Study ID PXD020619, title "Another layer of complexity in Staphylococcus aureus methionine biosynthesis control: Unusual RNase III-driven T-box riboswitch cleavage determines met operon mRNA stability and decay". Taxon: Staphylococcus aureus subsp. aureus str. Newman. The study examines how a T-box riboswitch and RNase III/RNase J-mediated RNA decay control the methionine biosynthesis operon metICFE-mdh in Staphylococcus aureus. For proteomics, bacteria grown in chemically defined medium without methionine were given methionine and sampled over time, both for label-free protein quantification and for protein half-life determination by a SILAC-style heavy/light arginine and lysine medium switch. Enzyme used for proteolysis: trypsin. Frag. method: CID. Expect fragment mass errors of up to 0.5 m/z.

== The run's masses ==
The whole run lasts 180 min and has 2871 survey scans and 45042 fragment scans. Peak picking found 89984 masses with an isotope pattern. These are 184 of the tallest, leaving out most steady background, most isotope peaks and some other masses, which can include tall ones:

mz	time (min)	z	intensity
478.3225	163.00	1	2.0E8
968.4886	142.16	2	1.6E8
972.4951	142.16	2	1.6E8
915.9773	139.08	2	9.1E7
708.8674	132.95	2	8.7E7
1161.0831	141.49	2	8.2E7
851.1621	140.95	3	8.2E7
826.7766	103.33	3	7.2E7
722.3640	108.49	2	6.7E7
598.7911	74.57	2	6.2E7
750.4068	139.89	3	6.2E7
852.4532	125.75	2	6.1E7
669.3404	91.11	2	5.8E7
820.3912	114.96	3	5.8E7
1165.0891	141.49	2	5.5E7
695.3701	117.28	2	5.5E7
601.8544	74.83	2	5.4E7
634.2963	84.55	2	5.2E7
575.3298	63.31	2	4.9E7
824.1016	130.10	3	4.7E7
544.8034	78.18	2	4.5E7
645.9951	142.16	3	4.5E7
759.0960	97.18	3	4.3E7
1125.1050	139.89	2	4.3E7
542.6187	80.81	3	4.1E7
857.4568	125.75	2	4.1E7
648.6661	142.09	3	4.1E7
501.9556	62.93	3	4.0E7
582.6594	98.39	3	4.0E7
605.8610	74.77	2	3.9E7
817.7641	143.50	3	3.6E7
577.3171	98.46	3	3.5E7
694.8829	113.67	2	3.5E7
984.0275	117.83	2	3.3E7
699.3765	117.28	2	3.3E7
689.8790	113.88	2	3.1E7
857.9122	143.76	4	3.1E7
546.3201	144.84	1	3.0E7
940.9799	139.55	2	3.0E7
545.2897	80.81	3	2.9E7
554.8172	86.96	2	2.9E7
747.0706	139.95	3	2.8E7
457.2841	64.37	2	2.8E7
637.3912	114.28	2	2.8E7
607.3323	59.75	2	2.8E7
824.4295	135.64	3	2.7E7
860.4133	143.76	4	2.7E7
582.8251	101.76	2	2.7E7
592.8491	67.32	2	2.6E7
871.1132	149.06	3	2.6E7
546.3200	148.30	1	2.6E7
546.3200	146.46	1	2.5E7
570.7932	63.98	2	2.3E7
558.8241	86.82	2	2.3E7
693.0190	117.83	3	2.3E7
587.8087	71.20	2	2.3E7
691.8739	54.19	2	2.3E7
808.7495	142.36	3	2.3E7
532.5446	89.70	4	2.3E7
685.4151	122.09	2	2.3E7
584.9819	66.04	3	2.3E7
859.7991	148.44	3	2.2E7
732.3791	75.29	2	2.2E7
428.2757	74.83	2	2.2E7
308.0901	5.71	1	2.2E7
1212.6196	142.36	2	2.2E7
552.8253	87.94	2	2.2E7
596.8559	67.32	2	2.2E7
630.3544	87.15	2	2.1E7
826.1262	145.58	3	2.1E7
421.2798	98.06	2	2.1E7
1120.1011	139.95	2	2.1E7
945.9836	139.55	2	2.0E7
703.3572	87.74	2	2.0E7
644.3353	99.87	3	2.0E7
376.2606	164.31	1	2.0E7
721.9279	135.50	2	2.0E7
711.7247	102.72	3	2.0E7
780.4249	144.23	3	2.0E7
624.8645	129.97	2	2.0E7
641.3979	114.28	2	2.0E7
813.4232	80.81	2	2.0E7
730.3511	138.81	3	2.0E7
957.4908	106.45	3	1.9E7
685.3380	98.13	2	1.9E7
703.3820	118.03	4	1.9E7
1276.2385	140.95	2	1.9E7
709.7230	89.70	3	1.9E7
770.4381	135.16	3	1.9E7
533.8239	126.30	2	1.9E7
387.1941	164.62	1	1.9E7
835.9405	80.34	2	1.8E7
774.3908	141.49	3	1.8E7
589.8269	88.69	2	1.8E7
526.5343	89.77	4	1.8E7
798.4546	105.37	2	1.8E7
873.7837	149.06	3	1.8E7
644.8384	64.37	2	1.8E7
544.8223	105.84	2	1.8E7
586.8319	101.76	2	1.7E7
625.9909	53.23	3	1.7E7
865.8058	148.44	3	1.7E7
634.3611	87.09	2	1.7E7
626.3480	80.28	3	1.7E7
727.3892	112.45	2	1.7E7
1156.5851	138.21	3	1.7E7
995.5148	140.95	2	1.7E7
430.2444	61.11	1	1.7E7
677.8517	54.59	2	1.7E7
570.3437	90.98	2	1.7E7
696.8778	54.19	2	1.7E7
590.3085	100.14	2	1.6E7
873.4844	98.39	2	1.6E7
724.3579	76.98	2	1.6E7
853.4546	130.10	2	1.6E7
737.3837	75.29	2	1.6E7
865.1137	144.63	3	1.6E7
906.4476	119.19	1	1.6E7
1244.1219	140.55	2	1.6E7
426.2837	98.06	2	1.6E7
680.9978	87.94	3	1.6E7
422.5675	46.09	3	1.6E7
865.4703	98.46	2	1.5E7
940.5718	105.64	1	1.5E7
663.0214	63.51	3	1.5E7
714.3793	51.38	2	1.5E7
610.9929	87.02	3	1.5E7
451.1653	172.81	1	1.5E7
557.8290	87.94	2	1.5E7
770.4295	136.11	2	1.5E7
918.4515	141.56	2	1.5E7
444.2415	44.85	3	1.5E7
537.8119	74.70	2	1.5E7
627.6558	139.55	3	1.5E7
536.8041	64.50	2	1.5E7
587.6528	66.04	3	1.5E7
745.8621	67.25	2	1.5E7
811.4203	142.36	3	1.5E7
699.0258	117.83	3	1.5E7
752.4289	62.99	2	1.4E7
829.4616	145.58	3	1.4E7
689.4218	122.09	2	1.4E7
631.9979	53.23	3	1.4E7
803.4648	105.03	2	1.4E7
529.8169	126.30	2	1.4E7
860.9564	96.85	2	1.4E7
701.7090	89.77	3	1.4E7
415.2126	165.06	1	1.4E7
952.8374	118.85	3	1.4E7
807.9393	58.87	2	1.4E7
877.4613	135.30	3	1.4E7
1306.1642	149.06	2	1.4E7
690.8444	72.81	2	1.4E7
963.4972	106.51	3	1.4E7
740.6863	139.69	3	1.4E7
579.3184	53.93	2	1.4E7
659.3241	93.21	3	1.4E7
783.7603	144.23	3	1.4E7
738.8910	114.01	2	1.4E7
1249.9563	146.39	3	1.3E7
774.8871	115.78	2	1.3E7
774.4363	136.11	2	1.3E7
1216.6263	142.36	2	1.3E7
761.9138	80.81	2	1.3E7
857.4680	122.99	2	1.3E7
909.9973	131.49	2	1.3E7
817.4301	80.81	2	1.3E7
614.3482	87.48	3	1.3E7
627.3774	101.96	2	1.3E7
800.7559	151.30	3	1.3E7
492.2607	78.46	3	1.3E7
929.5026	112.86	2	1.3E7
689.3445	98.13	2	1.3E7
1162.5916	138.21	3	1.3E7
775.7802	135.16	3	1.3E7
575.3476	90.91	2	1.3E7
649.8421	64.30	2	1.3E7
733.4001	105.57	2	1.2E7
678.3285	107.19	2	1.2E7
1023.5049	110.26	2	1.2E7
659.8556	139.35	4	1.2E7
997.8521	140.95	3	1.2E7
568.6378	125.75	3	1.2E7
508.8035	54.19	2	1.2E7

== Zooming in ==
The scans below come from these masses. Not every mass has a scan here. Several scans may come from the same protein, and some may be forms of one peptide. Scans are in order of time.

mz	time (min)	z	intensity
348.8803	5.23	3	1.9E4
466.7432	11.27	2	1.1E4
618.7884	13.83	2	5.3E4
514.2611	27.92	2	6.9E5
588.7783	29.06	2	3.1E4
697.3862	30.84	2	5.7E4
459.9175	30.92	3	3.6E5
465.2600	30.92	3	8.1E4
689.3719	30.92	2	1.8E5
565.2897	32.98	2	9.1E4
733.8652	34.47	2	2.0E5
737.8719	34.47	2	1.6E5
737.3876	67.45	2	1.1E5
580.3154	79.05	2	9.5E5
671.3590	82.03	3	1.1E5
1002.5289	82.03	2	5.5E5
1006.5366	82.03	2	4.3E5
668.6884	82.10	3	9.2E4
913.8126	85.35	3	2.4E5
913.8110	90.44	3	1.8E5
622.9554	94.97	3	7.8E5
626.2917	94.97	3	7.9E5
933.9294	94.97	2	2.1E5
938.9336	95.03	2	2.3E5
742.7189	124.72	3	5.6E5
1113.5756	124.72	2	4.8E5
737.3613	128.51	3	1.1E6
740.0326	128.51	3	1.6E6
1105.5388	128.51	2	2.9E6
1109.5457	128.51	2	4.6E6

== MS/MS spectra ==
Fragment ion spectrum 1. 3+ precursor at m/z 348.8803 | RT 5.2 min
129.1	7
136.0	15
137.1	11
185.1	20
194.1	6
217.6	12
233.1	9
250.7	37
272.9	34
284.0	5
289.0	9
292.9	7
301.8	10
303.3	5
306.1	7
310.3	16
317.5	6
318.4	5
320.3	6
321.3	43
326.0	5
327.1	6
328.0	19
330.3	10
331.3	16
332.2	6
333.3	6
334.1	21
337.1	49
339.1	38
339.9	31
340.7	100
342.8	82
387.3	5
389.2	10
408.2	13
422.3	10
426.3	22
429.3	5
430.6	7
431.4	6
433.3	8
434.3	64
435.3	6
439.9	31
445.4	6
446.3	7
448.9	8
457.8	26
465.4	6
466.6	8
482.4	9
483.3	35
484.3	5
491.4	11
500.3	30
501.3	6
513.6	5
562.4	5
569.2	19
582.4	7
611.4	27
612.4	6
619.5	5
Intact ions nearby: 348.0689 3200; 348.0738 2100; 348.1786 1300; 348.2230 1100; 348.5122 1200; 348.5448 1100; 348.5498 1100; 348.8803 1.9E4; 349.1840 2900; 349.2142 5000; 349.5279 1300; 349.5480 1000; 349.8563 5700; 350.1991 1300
Putative peptide: R[+10.0083]TASGQLK[+8.0142]R[+10.0083], 0.99
From: Large ribosomal subunit protein bL35 (rpmI, A6QHL3)
Labelled peaks: 185.1 y_1+, 233.1 b_5-H2O++, 303.3 y_2-H2O+, 310.3 y_5++, 321.3 y_2+, 339.1 b_3+, 342.8 precursor-H2O+++, 389.2 y_7++, 408.2 b_4-H2O+, 426.3 b_4+, 434.3 y_3+, 435.3 y_3+ isotope, 439.9 y_8++, 483.3 b_5+, 484.3 b_5+ isotope, 562.4 y_4+, 611.4 b_6+, 612.4 b_6+ isotope, 619.5 y_5+

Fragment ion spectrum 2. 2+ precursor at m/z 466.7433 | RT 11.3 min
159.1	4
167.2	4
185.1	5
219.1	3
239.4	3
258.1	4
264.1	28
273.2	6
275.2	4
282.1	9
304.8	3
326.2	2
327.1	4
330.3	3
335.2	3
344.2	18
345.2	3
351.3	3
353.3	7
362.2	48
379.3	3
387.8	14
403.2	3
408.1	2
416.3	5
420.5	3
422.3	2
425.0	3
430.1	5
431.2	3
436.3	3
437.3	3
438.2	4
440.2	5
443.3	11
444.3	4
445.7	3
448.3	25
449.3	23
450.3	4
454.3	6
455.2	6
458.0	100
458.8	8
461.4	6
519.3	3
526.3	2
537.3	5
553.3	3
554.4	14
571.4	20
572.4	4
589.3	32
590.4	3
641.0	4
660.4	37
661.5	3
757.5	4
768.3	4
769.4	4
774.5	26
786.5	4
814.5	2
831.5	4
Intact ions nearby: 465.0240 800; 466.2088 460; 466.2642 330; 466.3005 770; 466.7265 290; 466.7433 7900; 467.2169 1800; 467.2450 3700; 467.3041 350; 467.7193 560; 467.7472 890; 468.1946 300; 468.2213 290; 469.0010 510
Putative peptide: TGNAQVSQK, 0.99
From: Bifunctional autolysin (atl, P0C5Z8)
Labelled peaks: 159.1 b_2+, 273.2 b_3+, 275.2 y_2+, 326.2 b_4-H2O+, 327.1 b_4-NH3+, 344.2 b_4+, 362.2 y_3+, 387.8 y_7++, 443.3 y_4-H2O+, 455.2 b_5-NH3+, 458.0 precursor-H2O++, 461.4 y_4+, 553.3 b_6-H2O+, 554.4 b_6-NH3+, 571.4 b_6+, 589.3 y_5+, 590.4 y_5+ isotope, 660.4 y_6+, 661.5 y_6+ isotope, 768.3 b_8-H2O+, 769.4 b_8-NH3+, 774.5 y_7+, 786.5 b_8+, 814.5 y_8-NH3+, 831.5 y_8+

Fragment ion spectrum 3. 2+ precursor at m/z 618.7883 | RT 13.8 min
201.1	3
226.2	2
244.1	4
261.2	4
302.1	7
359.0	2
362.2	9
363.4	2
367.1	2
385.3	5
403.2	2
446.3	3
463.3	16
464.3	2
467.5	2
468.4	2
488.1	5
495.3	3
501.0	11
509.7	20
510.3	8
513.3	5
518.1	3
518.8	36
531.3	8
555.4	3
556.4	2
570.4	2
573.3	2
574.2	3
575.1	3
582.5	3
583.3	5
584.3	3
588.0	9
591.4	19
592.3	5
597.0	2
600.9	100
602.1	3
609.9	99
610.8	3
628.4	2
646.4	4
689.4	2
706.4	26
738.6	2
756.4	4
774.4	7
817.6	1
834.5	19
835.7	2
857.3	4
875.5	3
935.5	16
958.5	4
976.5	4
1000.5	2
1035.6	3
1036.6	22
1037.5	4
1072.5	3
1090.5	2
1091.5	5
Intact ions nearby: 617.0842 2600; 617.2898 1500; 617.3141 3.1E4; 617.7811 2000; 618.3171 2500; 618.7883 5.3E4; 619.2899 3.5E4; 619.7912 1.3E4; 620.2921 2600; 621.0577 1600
Putative peptide: AETTQDQTTNK, 0.99
From: Bifunctional autolysin (atl, P0C5Z8)
Labelled peaks: 201.1 b_2+, 244.1 y_2-NH3+, 261.2 y_2+, 302.1 b_3+, 362.2 y_3+, 385.3 b_4-H2O+, 403.2 b_4+, 446.3 y_4-NH3+, 463.3 y_4+, 464.3 y_4+ isotope, 509.7 y_9-H2O++, 513.3 b_5-H2O+, 518.8 y_9++, 531.3 b_5+, 573.3 y_5-H2O+, 583.3 y_10++, 591.4 y_5+, 592.3 y_5+ isotope, 609.9 precursor-H2O++, 628.4 b_6-H2O+, 646.4 b_6+, 689.4 y_6-NH3+, 706.4 y_6+, 756.4 b_7-H2O+, 774.4 b_7+, 834.5 y_7+, 875.5 b_8+, 935.5 y_8+, 958.5 b_9-H2O+, 976.5 b_9+, 1036.6 y_9+, 1037.5 y_9+ isotope, 1072.5 b_10-H2O+, 1090.5 b_10+

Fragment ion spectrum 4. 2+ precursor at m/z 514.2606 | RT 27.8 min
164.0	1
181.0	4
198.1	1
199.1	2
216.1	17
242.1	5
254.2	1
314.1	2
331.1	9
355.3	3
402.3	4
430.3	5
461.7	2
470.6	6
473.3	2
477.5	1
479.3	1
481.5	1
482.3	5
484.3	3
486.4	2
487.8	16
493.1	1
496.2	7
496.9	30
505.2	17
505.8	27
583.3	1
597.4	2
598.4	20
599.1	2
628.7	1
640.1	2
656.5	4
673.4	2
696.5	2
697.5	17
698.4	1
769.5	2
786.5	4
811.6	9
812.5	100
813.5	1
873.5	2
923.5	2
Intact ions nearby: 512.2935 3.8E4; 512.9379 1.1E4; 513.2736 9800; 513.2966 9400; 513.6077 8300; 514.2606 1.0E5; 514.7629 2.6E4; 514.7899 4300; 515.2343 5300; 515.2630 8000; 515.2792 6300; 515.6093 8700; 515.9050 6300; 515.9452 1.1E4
Putative peptide: SQDVNELSK[+8.0142], 0.99
From: Protein/nucleic acid deglycase HchA (hchA, A6QEK3)
Labelled peaks: 199.1 b_2-NH3+, 216.1 b_2+, 242.1 y_2+, 331.1 b_3+, 355.3 y_3+, 402.3 a_4+, 430.3 b_4+, 484.3 y_4+, 505.2 precursor-H2O++, 598.4 y_5+, 673.4 b_6+, 697.5 y_6+, 698.4 y_6+ isotope, 769.5 b_7-NH3+, 786.5 b_7+, 812.5 y_7+, 813.5 y_7+ isotope, 873.5 b_8+

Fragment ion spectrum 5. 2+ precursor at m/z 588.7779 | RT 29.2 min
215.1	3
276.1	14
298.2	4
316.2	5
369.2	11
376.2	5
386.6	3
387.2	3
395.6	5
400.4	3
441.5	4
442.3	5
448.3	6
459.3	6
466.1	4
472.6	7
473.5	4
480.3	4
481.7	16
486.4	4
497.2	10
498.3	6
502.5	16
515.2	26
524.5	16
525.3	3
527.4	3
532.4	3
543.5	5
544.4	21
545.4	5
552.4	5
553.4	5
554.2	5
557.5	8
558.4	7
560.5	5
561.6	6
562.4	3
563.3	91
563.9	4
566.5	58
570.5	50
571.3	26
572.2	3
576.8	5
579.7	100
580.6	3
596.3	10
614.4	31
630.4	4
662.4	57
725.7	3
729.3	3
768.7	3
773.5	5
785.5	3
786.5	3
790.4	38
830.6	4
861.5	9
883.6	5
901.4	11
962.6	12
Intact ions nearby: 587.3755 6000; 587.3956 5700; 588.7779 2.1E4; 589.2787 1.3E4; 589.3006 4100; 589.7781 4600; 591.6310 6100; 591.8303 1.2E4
Putative peptide: VDTAQVN[+0.9840]GDTR, 0.99
From: Bifunctional autolysin (atl, P0C5Z8)
Labelled peaks: 215.1 b_2+, 276.1 y_2+, 298.2 b_3-H2O+, 316.2 b_3+, 369.2 b_4-H2O+, 387.2 b_4+, 448.3 y_4+, 481.7 y_9++, 497.2 b_5-H2O+, 515.2 b_5+, 563.3 y_5+, 579.7 precursor-H2O++, 596.3 b_6-H2O+, 614.4 b_6+, 662.4 y_6+, 729.3 b_7+, 773.5 y_7-NH3+, 786.5 b_8+, 790.4 y_7+, 861.5 y_8+, 901.4 b_9+, 962.6 y_9+

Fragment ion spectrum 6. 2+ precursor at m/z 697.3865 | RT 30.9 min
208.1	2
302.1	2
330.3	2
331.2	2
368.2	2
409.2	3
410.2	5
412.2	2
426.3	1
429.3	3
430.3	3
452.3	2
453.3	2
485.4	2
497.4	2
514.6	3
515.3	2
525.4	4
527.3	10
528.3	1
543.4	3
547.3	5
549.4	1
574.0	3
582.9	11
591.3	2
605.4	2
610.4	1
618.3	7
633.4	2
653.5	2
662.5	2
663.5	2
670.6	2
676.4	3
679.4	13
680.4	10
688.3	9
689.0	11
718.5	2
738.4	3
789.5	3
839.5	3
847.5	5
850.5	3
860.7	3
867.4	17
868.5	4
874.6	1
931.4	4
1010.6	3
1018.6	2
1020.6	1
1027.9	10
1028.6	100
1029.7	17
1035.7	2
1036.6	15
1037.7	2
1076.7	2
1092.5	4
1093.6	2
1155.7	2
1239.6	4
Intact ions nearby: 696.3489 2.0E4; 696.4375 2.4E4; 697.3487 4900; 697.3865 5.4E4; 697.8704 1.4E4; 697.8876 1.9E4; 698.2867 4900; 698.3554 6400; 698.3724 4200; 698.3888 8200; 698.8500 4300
Putative peptide: SAAK[+8.0142]PAALETQYK[+8.0142], 0.99
From: Bifunctional autolysin (atl, P0C5Z8)
Labelled peaks: 429.3 y_3-NH3+, 547.3 y_4+, 582.9 y_10++, 605.4 b_7+, 618.3 y_11++, 676.4 y_5+, 688.3 precursor-H2O++, 789.5 y_6+, 847.5 b_9+, 860.7 y_7+, 1010.6 y_9-H2O+, 1028.6 y_9+, 1029.7 y_9+ isotope, 1076.7 b_11+, 1239.6 b_12+

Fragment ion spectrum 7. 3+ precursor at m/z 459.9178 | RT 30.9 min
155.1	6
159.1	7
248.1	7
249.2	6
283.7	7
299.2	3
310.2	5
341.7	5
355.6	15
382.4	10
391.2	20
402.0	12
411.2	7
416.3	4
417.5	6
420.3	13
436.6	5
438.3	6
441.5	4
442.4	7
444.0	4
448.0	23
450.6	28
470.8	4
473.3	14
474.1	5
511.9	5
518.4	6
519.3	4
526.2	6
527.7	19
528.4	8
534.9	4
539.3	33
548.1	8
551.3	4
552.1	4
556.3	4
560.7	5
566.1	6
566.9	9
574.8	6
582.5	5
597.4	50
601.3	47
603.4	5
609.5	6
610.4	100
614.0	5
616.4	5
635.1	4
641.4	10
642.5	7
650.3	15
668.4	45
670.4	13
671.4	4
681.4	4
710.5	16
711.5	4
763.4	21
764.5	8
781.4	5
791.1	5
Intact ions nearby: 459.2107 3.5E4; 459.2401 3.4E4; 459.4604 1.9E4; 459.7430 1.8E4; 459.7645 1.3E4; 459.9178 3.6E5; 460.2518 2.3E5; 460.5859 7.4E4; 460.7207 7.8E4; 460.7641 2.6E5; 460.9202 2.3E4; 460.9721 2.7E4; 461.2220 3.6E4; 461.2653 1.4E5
Putative peptide: SAAKPAALETQYK, 0.99
From: Bifunctional autolysin (atl, P0C5Z8)
Labelled peaks: 159.1 b_2+, 310.2 y_2+, 355.6 b_8++, 382.4 y_6-H2O++, 391.2 y_6++, 420.3 b_9++ or y_3-H2O+, 539.3 y_4+, 574.8 y_10++, 597.4 b_7+, 601.3 y_11-H2O++, 610.4 y_11++, 650.3 y_5-H2O+, 668.4 y_5+, 710.5 b_8+, 711.5 b_8+ isotope, 763.4 y_6-H2O+, 764.5 y_6-H2O+ isotope, 781.4 y_6+

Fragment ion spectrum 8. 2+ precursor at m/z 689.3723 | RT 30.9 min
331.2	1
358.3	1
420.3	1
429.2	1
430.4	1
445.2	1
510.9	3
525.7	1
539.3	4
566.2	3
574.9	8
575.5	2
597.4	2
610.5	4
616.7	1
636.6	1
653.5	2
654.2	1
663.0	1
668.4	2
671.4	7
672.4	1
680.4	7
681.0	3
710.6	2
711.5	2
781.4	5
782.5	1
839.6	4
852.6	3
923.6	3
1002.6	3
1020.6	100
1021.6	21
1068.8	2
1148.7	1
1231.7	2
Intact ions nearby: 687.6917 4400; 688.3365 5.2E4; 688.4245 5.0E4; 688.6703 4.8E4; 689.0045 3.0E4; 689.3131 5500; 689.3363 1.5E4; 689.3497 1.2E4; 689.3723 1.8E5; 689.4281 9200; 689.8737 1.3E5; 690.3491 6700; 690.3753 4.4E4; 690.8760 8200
Same neutral mass as scan 7, at another charge and at about the same time. The peaks in common include that scan's b_7+, y_4+, y_5+, y_6+, y_10++ and y_11++.
Putative peptide: SAAKPAALETQYK, 0.99
From: Bifunctional autolysin (atl, P0C5Z8)
Labelled peaks: 358.3 b_4+, 510.9 y_9++, 539.3 y_4+, 574.9 y_10++, 597.4 b_7+, 610.5 y_11++, 668.4 y_5+, 680.4 precursor-H2O++, 781.4 y_6+, 782.5 y_6+ isotope, 839.6 b_9+, 852.6 y_7+, 1002.6 y_9-H2O+, 1020.6 y_9+, 1021.6 y_9+ isotope, 1068.8 b_11+, 1231.7 b_12+

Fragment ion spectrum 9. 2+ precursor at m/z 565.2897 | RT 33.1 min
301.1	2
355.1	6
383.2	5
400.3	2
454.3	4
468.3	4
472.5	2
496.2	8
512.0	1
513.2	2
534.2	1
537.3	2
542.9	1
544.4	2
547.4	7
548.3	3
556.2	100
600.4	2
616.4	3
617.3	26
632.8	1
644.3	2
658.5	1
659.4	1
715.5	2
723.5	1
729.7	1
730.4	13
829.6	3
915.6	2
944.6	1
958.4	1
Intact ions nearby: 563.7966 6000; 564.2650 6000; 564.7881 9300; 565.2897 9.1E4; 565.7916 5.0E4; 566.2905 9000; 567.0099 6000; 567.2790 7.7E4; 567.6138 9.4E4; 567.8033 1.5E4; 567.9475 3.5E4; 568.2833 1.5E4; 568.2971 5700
Putative peptide: QGDVIYNNAK[+8.0142], 0.99
From: Bifunctional autolysin (atl, P0C5Z8)
Labelled peaks: 383.2 b_4-NH3+, 454.3 y_4+, 496.2 b_5-NH3+, 513.2 b_5+, 556.2 precursor-H2O++, 617.3 y_5+, 730.4 y_6+, 829.6 y_7+

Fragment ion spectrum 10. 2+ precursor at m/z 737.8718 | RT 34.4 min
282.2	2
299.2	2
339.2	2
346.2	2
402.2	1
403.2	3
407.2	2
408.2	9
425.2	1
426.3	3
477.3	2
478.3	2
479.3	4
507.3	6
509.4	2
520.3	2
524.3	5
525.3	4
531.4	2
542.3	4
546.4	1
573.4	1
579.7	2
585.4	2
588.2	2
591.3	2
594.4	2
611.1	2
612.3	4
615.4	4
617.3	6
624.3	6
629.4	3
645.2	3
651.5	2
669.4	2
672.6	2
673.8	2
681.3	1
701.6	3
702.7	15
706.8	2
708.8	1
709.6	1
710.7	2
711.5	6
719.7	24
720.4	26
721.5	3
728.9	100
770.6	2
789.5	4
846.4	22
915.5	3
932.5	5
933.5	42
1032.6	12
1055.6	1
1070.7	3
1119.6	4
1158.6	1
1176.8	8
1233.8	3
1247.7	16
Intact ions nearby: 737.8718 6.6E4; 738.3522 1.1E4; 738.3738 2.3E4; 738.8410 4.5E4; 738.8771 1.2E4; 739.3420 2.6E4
Putative peptide: QVAGSVSGSGNQTFK[+8.0142], 0.99
From: Bifunctional autolysin (atl, P0C5Z8)
Labelled peaks: 403.2 y_3+, 426.3 b_5-NH3+, 524.3 b_6-H2O+, 531.4 y_4+, 542.3 b_6+, 612.3 b_7-NH3+, 629.4 b_7+, 669.4 b_8-NH3+, 728.9 precursor-H2O++, 789.5 y_7+, 846.4 y_8+, 915.5 y_9-H2O+, 933.5 y_9+, 1032.6 y_10+, 1119.6 y_11+, 1176.8 y_12+, 1247.7 y_13+

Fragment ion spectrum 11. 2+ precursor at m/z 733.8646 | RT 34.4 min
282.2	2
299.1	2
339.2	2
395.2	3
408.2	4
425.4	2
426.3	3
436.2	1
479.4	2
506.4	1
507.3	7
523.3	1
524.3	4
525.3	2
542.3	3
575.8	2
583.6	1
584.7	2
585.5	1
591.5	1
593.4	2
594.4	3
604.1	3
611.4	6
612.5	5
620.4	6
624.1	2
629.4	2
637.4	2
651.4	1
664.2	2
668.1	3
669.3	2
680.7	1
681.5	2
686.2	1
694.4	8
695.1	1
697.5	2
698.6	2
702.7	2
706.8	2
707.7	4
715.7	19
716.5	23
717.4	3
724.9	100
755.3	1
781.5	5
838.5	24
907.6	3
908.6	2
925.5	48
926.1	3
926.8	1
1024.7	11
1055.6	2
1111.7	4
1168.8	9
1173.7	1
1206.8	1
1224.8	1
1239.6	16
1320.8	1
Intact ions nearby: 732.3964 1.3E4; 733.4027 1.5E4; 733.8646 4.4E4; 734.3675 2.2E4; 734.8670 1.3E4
Relative to scan 10, this peptide measures about 8.01 Da lighter. Recurring here: that scan's b_6+ and b_7+. Moved by the same mass: that scan's y_3+ to 395.2, y_7+ to 781.5, y_8+ to 838.5, y_9+ to 925.5, y_10+ to 1024.7.
Putative peptide: QVAGSVSGSGNQTFK, 0.99
From: Bifunctional autolysin (atl, P0C5Z8)
Labelled peaks: 339.2 b_4-NH3+, 395.2 y_3+, 426.3 b_5-NH3+, 524.3 b_6-H2O+, 542.3 b_6+, 575.8 y_12-H2O++, 611.4 b_7-H2O+, 629.4 b_7+, 637.4 y_5+, 694.4 y_6+, 724.9 precursor-H2O++, 781.5 y_7+, 838.5 y_8+, 907.6 y_9-H2O+, 908.6 y_9-H2O+ isotope, 925.5 y_9+, 1024.7 y_10+, 1111.7 y_11+, 1168.8 y_12+, 1239.6 y_13+

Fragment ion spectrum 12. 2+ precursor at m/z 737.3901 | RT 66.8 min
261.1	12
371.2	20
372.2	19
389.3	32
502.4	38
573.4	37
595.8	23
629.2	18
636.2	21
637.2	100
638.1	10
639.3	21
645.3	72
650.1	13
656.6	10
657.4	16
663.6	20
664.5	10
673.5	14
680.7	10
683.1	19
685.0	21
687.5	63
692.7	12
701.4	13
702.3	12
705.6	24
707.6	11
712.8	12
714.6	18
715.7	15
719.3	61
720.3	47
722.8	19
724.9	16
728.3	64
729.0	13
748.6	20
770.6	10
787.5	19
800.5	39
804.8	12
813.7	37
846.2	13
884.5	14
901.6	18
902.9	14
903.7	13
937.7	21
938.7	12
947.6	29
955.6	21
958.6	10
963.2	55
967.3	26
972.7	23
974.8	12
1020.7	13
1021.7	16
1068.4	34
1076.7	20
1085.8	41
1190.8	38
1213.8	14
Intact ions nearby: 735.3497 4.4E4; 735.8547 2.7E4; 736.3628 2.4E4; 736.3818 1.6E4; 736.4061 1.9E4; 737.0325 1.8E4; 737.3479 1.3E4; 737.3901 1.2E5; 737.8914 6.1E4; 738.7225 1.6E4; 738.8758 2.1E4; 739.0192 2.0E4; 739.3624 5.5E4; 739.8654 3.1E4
Putative peptide: LAVNEM[+15.9949]LNAIQNK, 0.99
From: Protein/nucleic acid deglycase HchA (hchA, A6QEK3)
Labelled peaks: 261.1 y_2+, 371.2 y_3-H2O+, 389.3 y_3+, 502.4 y_4+, 573.4 y_5+, 645.3 y_11++, 657.4 b_6-NH3+, 687.5 y_6+, 728.3 precursor-H2O++, 787.5 b_7+, 800.5 y_7+, 884.5 b_8-NH3+, 901.6 b_8+, 947.6 y_8+, 955.6 b_9-NH3+, 972.7 b_9+, 1076.7 y_9+, 1085.8 b_10+, 1190.8 y_10+, 1213.8 b_11+

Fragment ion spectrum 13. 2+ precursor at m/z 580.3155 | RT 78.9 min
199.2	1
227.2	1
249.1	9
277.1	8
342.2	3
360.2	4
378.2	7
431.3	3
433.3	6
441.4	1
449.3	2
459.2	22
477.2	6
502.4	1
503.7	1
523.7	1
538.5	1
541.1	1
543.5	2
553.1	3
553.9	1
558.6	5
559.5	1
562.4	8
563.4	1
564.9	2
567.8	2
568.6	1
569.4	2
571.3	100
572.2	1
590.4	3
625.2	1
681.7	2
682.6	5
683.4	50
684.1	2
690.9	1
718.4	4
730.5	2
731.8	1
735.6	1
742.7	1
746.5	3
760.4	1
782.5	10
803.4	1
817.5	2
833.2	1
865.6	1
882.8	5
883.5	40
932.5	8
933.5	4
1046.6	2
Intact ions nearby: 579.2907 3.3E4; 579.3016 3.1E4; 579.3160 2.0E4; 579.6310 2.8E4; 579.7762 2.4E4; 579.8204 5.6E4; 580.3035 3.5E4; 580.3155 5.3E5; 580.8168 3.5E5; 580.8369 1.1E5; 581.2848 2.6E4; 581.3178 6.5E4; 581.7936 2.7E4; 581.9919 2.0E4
Putative peptide: LYTVPWGTSK[+8.0142], 0.98
From: Bifunctional autolysin (atl, P0C5Z8)
Labelled peaks: 249.1 a_2+, 277.1 b_2+, 342.2 y_6++, 360.2 b_3-H2O+, 378.2 b_3+, 433.3 y_8-H2O++, 449.3 a_4+, 459.2 b_4-H2O+, 477.2 b_4+, 571.3 precursor-H2O++, 683.4 y_6+, 782.5 y_7+, 883.5 y_8+

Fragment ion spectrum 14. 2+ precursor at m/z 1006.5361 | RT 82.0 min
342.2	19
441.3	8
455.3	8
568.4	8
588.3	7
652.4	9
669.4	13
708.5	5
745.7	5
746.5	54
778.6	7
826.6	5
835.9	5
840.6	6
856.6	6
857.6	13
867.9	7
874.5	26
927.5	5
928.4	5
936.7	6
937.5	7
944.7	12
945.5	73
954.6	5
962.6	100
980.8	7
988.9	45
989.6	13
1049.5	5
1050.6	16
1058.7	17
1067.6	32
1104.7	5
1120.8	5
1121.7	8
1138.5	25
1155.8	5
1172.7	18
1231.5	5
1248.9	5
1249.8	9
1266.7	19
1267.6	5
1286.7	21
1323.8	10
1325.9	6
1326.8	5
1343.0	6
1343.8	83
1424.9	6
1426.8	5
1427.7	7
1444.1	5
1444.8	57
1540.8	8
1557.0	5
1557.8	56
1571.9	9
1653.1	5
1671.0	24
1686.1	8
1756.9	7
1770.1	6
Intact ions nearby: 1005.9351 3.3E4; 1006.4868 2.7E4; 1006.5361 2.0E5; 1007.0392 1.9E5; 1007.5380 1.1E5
Putative peptide: NQVILTGNNIAQGTFNATK[+8.0142], 0.99
From: Bifunctional autolysin (atl, P0C5Z8)
Labelled peaks: 342.2 b_3+, 441.3 y_4+, 455.3 b_4+, 568.4 b_5+, 588.3 y_5+, 652.4 b_6-NH3+, 669.4 b_6+, 708.5 b_7-H2O+, 746.5 y_7+, 840.6 b_8+, 856.6 y_8-H2O+, 857.6 y_8-NH3+, 874.5 y_8+, 927.5 y_9-H2O+, 937.5 b_9-NH3+, 945.5 y_9+, 954.6 b_9+, 1049.5 b_10-H2O+, 1050.6 b_10-NH3+, 1058.7 y_10+, 1067.6 b_10+, 1120.8 b_11-H2O+, 1121.7 b_11-NH3+, 1155.8 y_11-NH3+, 1172.7 y_11+, 1248.9 b_12-H2O+, 1249.8 b_12-NH3+, 1266.7 b_12+, 1267.6 b_12+ isotope, 1286.7 y_12+, 1323.8 b_13+, 1325.9 y_13-H2O+, 1343.8 y_13+, 1424.9 b_14+, 1426.8 y_14-H2O+, 1427.7 y_14-NH3+, 1444.8 y_14+, 1540.8 y_15-NH3+, 1557.8 y_15+, 1571.9 b_15+, 1653.1 y_16-H2O+, 1671.0 y_16+, 1686.1 b_16+, 1756.9 b_17+, 1770.1 y_17+

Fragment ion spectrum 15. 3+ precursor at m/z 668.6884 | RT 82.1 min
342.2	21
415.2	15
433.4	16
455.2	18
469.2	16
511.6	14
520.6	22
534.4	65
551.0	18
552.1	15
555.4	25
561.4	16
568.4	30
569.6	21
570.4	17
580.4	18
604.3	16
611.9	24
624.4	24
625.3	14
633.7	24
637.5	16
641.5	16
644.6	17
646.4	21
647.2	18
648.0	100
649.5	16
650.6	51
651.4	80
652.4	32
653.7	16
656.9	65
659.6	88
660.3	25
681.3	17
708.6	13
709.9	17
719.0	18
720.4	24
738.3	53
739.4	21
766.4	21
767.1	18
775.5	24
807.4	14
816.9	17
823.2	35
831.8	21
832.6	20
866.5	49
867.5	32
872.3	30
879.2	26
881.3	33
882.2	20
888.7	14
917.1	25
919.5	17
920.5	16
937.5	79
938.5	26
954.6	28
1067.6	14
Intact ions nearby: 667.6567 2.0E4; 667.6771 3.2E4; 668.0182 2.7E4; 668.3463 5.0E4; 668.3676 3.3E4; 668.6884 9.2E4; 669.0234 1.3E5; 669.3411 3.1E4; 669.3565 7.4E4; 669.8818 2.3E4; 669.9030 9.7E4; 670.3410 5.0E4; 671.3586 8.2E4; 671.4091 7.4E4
Compared with scan 14, the neutral mass is about 8.01 Da lighter. The peaks in common include scan 14's b_3+, b_4+, b_5+, b_9+ and b_10+. Moved by the same mass: scan 14's y_5+ to 580.4, y_7+ to 738.3, y_8+ to 866.5, y_9+ to 937.5.
Putative peptide: NQVILTGNNIAQGTFNATK, 0.99
From: Bifunctional autolysin (atl, P0C5Z8)
Labelled peaks: 342.2 b_3+, 455.2 b_4+, 534.4 b_10++, 568.4 b_5+, 580.4 y_5+, 641.5 a_6+, 651.4 b_6-H2O+, 652.4 b_6-H2O+ isotope, 681.3 y_6+, 719.0 y_14++, 738.3 y_7+, 739.4 y_7+ isotope, 775.5 y_15++, 866.5 y_8+, 867.5 y_8+ isotope, 879.2 b_17++, 881.3 y_17++, 937.5 y_9+, 938.5 y_9+ isotope, 954.6 b_9+, 1067.6 b_10+

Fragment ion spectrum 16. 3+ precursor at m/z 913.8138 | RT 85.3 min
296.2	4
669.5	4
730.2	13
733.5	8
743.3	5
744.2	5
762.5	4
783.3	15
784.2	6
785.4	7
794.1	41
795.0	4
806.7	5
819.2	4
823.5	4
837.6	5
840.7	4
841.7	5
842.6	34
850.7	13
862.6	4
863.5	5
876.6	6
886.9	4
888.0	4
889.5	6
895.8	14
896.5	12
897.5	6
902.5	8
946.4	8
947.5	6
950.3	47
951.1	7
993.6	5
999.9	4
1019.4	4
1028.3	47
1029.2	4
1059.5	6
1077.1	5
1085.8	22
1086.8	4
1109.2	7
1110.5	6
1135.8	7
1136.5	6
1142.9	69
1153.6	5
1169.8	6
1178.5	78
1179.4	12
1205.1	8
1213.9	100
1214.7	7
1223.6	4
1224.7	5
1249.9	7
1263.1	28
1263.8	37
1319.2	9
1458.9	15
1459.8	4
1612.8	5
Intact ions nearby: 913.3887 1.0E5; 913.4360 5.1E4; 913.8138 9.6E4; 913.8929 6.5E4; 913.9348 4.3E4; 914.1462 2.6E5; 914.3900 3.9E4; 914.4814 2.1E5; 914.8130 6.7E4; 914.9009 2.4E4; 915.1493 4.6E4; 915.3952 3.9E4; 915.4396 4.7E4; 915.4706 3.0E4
Putative peptide: LTVAANN[+0.9840]GVAQIKPTNSGLYTTVYDK, 0.85; or other, 0.15
From: Bifunctional autolysin (atl, P0C5Z8)
Labelled peaks: 296.2 b_3-H2O+, 730.2 y_13++, 794.1 y_14++, 823.5 b_9-H2O+, 842.6 y_24+++, 850.7 y_15++, 889.5 y_7+, 950.3 y_17++, 1028.3 y_19++, 1059.5 y_9+, 1085.8 y_20++, 1142.9 y_21++, 1153.6 b_12+, 1178.5 y_22++, 1205.1 y_23-NH3++ or y_23-H2O++, 1213.9 y_23++, 1263.1 y_24++, 1458.9 y_13+, 1459.8 y_13+ isotope

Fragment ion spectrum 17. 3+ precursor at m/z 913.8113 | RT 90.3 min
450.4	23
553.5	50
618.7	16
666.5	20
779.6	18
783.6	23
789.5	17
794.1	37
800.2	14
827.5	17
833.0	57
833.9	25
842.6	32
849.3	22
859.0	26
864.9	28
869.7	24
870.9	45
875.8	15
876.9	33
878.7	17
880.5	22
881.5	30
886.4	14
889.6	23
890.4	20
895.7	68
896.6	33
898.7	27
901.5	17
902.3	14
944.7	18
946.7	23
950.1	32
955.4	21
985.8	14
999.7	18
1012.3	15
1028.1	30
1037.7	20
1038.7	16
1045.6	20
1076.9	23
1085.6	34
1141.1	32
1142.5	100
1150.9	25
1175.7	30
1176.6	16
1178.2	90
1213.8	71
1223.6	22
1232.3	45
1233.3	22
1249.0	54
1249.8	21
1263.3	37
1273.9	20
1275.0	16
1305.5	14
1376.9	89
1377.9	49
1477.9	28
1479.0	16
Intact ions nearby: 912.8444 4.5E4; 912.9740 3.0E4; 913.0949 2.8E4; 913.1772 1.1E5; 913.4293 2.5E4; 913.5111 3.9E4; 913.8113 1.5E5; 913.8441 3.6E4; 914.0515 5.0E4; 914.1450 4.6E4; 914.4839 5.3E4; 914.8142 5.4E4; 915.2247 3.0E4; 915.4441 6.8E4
The same precursor as scan 16, but 5 min later. Shared peaks include scan 16's y_17++, y_19++, y_20++, y_21++, y_22++, y_23++, y_24++ and y_24+++.
Putative peptide: LTVAANN[+0.9840]GVAQIKPTNSGLYTTVYDK, 0.85; or other, 0.15
From: Bifunctional autolysin (atl, P0C5Z8)
Labelled peaks: 794.1 y_14++, 842.6 y_24+++, 869.7 b_18++, 889.6 y_7+, 950.1 y_17++, 999.7 y_18++, 1028.1 y_19++, 1085.6 y_20++, 1142.5 y_21++, 1178.2 y_22++, 1213.8 y_23++, 1263.3 y_24++

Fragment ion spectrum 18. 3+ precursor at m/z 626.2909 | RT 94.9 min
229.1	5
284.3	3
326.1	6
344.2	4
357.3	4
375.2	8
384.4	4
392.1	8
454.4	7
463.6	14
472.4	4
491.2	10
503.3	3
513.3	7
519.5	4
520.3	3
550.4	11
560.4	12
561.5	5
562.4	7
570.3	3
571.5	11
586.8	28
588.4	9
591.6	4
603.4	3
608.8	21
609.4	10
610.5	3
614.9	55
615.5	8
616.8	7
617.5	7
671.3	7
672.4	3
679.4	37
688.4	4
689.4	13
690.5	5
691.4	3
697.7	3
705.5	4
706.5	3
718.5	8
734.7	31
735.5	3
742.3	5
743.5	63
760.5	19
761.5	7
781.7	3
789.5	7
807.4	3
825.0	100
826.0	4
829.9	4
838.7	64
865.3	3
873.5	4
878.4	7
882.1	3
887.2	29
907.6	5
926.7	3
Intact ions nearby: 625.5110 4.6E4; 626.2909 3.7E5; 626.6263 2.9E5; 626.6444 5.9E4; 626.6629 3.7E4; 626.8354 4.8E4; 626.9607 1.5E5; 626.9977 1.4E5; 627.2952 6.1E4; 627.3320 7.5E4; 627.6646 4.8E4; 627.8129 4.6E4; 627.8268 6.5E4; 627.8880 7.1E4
Putative peptide: NNYQNAFVHAFVDGDR[+10.0083], 0.99
From: Bifunctional autolysin (atl, P0C5Z8)
Labelled peaks: 229.1 b_2+, 357.3 y_3+, 375.2 b_3-NH3+, 472.4 y_4+, 550.4 y_14+++, 571.5 y_5+, 586.8 y_10++, 588.4 y_15+++, 679.4 y_12++, 705.5 b_6+, 718.5 y_6+, 734.7 y_13-H2O++, 743.5 y_13++, 825.0 y_14++, 882.1 y_15++, 926.7 y_8+

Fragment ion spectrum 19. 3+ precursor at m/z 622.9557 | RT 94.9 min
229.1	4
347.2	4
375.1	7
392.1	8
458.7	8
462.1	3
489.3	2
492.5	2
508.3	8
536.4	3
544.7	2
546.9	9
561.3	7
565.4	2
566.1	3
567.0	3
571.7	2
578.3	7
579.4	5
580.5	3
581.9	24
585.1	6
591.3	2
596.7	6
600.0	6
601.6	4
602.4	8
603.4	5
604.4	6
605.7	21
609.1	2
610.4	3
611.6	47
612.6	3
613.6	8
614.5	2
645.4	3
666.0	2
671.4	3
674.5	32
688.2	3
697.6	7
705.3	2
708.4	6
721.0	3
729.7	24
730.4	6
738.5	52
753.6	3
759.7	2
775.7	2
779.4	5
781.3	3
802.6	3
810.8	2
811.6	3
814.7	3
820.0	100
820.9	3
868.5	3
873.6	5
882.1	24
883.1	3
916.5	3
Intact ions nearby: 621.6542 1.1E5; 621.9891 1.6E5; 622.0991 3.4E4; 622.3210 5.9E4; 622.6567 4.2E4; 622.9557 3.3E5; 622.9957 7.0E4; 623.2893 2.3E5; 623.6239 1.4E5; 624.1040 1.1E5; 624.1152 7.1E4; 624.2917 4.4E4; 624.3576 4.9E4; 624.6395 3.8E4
Compared with scan 18, this peptide measures about 10.01 Da lighter. The peaks in common include scan 18's b_2+ and b_6+. Moved by the same mass: that scan's y_3+ to 347.2, y_4+ to 462.1, y_5+ to 561.3, y_6+ to 708.4, y_8+ to 916.5.
Putative peptide: NNYQNAFVHAFVDGDR, 0.99
From: Bifunctional autolysin (atl, P0C5Z8)
Labelled peaks: 229.1 b_2+, 347.2 y_3+, 392.1 b_3+, 458.7 y_8++, 462.1 y_4+, 546.9 y_14+++, 561.3 y_5+, 581.9 y_10++, 674.5 y_12++, 705.3 b_6+, 708.4 y_6+, 729.7 y_13-H2O++ or y_13-NH3++, 738.5 y_13++, 779.4 y_7+, 820.0 y_14++, 916.5 y_8+

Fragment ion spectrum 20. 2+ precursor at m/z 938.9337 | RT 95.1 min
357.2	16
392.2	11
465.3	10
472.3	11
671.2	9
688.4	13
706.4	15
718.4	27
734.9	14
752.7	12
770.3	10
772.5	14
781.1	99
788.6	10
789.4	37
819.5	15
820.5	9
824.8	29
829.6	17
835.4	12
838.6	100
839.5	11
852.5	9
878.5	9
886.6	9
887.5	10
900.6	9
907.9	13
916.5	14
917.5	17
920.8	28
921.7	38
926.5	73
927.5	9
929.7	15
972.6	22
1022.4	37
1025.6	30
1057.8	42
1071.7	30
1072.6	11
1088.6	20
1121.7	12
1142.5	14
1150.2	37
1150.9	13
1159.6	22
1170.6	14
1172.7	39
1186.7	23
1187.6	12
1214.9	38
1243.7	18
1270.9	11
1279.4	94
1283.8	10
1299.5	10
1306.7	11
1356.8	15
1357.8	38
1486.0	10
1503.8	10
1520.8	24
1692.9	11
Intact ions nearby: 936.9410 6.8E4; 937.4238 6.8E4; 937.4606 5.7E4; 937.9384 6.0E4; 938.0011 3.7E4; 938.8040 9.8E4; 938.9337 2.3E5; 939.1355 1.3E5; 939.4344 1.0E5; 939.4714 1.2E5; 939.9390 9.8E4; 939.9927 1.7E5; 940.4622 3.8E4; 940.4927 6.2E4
The same neutral mass as scan 18, in a different charge state and at about the same time. The peaks in common include that scan's y_3+, y_4+, y_6+ and y_8+.
Putative peptide: NNYQNAFVHAFVDGDR[+10.0083], 0.99
From: Bifunctional autolysin (atl, P0C5Z8)
Labelled peaks: 357.2 y_3+, 392.2 b_3+, 472.3 y_4+, 688.4 b_6-NH3+, 718.4 y_6+, 772.5 y_7-NH3+, 789.4 y_7+, 835.4 b_7-NH3+, 852.5 b_7+, 926.5 y_8+, 927.5 y_8+ isotope, 1025.6 y_9+, 1088.6 b_9+, 1159.6 b_10+, 1172.7 y_10+, 1243.7 y_11+, 1306.7 b_11+, 1357.8 y_12+, 1486.0 y_13+, 1503.8 b_13-NH3+, 1520.8 b_13+, 1692.9 b_15+

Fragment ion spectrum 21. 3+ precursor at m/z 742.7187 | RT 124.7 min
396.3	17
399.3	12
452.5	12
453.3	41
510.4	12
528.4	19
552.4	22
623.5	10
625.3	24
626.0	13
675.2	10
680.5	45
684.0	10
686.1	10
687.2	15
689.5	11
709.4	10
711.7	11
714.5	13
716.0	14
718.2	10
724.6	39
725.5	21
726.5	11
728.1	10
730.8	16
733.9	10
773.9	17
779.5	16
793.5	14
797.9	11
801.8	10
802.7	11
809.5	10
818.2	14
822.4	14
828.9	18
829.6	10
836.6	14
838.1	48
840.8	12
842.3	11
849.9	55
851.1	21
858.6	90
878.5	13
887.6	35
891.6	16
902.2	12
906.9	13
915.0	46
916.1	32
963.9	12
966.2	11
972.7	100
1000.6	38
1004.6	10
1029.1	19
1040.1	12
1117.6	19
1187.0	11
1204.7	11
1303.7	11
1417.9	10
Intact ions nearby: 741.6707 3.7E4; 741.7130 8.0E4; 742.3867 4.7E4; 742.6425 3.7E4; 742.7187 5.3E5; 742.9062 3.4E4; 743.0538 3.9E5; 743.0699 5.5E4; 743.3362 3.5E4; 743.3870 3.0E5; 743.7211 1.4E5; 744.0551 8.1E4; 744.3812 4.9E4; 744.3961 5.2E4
Putative peptide: IIETAPTDYLSWGVGAVGNPR[+10.0083], 0.99
From: Bifunctional autolysin (atl, P0C5Z8)
Labelled peaks: 396.3 y_3+, 453.3 y_4+, 510.4 b_5-H2O+, 528.4 b_5+, 552.4 y_5+, 623.5 y_6+, 680.5 y_7+, 724.6 b_13++, 773.9 b_14++, 779.5 y_8+, 802.7 b_15++, 828.9 b_16-H2O++, 836.6 y_9+, 838.1 b_16++, 849.9 y_16++, 878.5 b_17-H2O++, 887.6 b_17++, 1000.6 y_19++, 1004.6 b_9+, 1117.6 b_10+, 1204.7 b_11+

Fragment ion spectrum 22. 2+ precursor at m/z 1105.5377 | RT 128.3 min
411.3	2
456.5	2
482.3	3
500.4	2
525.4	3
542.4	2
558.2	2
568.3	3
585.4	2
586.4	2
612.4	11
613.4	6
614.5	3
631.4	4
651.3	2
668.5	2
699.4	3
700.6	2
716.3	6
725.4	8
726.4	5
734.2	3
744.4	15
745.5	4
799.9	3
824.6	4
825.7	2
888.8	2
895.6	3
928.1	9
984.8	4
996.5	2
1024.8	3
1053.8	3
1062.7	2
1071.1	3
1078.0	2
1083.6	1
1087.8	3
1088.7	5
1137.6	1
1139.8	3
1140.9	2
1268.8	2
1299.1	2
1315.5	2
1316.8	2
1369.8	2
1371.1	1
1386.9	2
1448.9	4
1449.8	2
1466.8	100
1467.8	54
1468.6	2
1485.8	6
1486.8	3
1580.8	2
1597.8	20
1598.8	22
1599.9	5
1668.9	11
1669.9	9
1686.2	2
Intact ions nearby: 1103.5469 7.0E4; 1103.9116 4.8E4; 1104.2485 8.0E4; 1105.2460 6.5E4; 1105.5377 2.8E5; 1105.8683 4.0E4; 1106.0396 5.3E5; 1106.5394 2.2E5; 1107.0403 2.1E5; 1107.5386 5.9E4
Putative peptide: LELWAMPTEDEAVISTYNK, 0.99
From: Protein/nucleic acid deglycase HchA (hchA, A6QEK3)
Labelled peaks: 525.4 y_4+, 542.4 b_4+, 612.4 y_5+, 613.4 b_5+, 614.5 b_5+ isotope, 725.4 y_6+, 744.4 b_6+, 745.5 b_6+ isotope, 824.6 y_7+, 825.7 y_7+ isotope, 895.6 y_8+, 928.1 y_16++, 984.8 y_17++, 1139.8 y_10+, 1140.9 y_10+ isotope, 1448.9 y_13-H2O+, 1466.8 y_13+, 1467.8 y_13+ isotope, 1485.8 b_13+, 1486.8 b_13+ isotope, 1597.8 y_14+, 1598.8 b_14+, 1599.9 b_14+ isotope, 1668.9 y_15+, 1669.9 y_15+ isotope

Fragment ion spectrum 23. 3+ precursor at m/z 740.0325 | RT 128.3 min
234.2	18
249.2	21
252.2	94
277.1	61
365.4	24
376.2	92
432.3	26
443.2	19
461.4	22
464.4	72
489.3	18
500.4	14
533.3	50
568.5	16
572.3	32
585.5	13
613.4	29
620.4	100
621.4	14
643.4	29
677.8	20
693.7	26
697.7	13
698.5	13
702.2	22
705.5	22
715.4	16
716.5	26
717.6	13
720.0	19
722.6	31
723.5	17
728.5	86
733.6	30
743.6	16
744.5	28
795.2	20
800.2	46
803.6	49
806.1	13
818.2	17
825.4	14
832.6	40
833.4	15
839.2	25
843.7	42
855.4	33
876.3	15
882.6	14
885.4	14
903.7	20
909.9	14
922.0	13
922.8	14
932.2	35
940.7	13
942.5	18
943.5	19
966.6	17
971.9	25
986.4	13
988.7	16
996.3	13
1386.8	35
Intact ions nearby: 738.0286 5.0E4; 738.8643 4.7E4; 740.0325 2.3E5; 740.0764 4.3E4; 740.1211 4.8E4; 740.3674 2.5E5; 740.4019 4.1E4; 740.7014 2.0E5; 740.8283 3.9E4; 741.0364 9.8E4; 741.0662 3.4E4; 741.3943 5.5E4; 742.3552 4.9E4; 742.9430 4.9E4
Against scan 22, this peptide measures about 8.01 Da heavier. The peaks in common include scan 22's b_5+ and b_6+. Shifted by that mass: scan 22's y_4+ to 533.3, y_5+ to 620.4, y_6+ to 733.6, y_7+ to 832.6, y_8+ to 903.7.
Putative peptide: LELWAMPTEDEAVISTYNK[+8.0142], 0.99
From: Protein/nucleic acid deglycase HchA (hchA, A6QEK3)
Labelled peaks: 432.3 y_3+, 533.3 y_4+, 613.4 b_5+, 620.4 y_5+, 621.4 y_5+ isotope, 715.4 y_6-H2O+, 716.5 y_6-NH3+ or a_6+, 733.6 y_6+, 743.6 b_13++, 744.5 b_6+, 800.2 b_14++, 803.6 y_14++, 832.6 y_7+, 833.4 y_7+ isotope, 839.2 y_15++, 843.7 b_15++, 903.7 y_8+, 932.2 y_16++, 942.5 b_8+, 966.6 b_17-H2O++, 988.7 y_17++, 1386.8 b_12+

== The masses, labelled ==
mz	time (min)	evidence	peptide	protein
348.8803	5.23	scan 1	R[+10.0083]TASGQLK[+8.0142]R[+10.0083]	rpmI
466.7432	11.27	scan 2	TGNAQVSQK	atl
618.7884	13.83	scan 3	AETTQDQTTNK	atl
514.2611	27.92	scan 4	SQDVNELSK[+8.0142]	hchA
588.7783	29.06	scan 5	VDTAQVN[+0.9840]GDTR	atl
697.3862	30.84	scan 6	SAAK[+8.0142]PAALETQYK[+8.0142]	atl
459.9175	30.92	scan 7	SAAKPAALETQYK	atl
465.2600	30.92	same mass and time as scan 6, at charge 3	SAAK[+8.0142]PAALETQYK[+8.0142]	atl
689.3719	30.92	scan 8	SAAKPAALETQYK	atl
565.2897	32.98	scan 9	QGDVIYNNAK[+8.0142]	atl
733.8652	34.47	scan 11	QVAGSVSGSGNQTFK	atl
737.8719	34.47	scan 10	QVAGSVSGSGNQTFK[+8.0142]	atl
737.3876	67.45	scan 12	LAVNEM[+15.9949]LNAIQNK	hchA
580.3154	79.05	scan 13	LYTVPWGTSK[+8.0142]	atl
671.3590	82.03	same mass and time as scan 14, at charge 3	NQVILTGNNIAQGTFNATK[+8.0142]	atl
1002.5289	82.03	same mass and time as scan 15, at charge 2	NQVILTGNNIAQGTFNATK	atl
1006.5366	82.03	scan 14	NQVILTGNNIAQGTFNATK[+8.0142]	atl
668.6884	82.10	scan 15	NQVILTGNNIAQGTFNATK	atl
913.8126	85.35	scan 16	LTVAANN[+0.9840]GVAQIKPTNSGLYTTVYDK	atl
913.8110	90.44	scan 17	LTVAANN[+0.9840]GVAQIKPTNSGLYTTVYDK	atl
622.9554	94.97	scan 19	NNYQNAFVHAFVDGDR	atl
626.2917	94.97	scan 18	NNYQNAFVHAFVDGDR[+10.0083]	atl
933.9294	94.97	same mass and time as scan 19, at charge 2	NNYQNAFVHAFVDGDR	atl
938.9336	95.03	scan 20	NNYQNAFVHAFVDGDR[+10.0083]	atl
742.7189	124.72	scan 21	IIETAPTDYLSWGVGAVGNPR[+10.0083]	atl
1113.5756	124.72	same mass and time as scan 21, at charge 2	IIETAPTDYLSWGVGAVGNPR[+10.0083]	atl
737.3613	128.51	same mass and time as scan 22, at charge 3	LELWAMPTEDEAVISTYNK	hchA
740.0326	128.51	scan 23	LELWAMPTEDEAVISTYNK[+8.0142]	hchA
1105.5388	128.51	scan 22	LELWAMPTEDEAVISTYNK	hchA
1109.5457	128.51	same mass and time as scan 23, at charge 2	LELWAMPTEDEAVISTYNK[+8.0142]	hchA

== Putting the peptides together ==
- Scans 2, 3, 5, 6, 7, 8, 9, 10, 11, 13, 14, 15, 16, 17, 18, 19, 20 and 21: 11 peptides of Bifunctional autolysin (atl, P0C5Z8). These scans cover residues 37-47, 94-113, 167-179, 282-318, 441-466, 534-558, 677-686 and 886-904 of its 1255 residues.
- Scans 4, 12, 22 and 23: 3 peptides of Protein/nucleic acid deglycase HchA (hchA, A6QEK3). These scans cover residues 2-10, 108-126 and 280-292 of its 292 residues.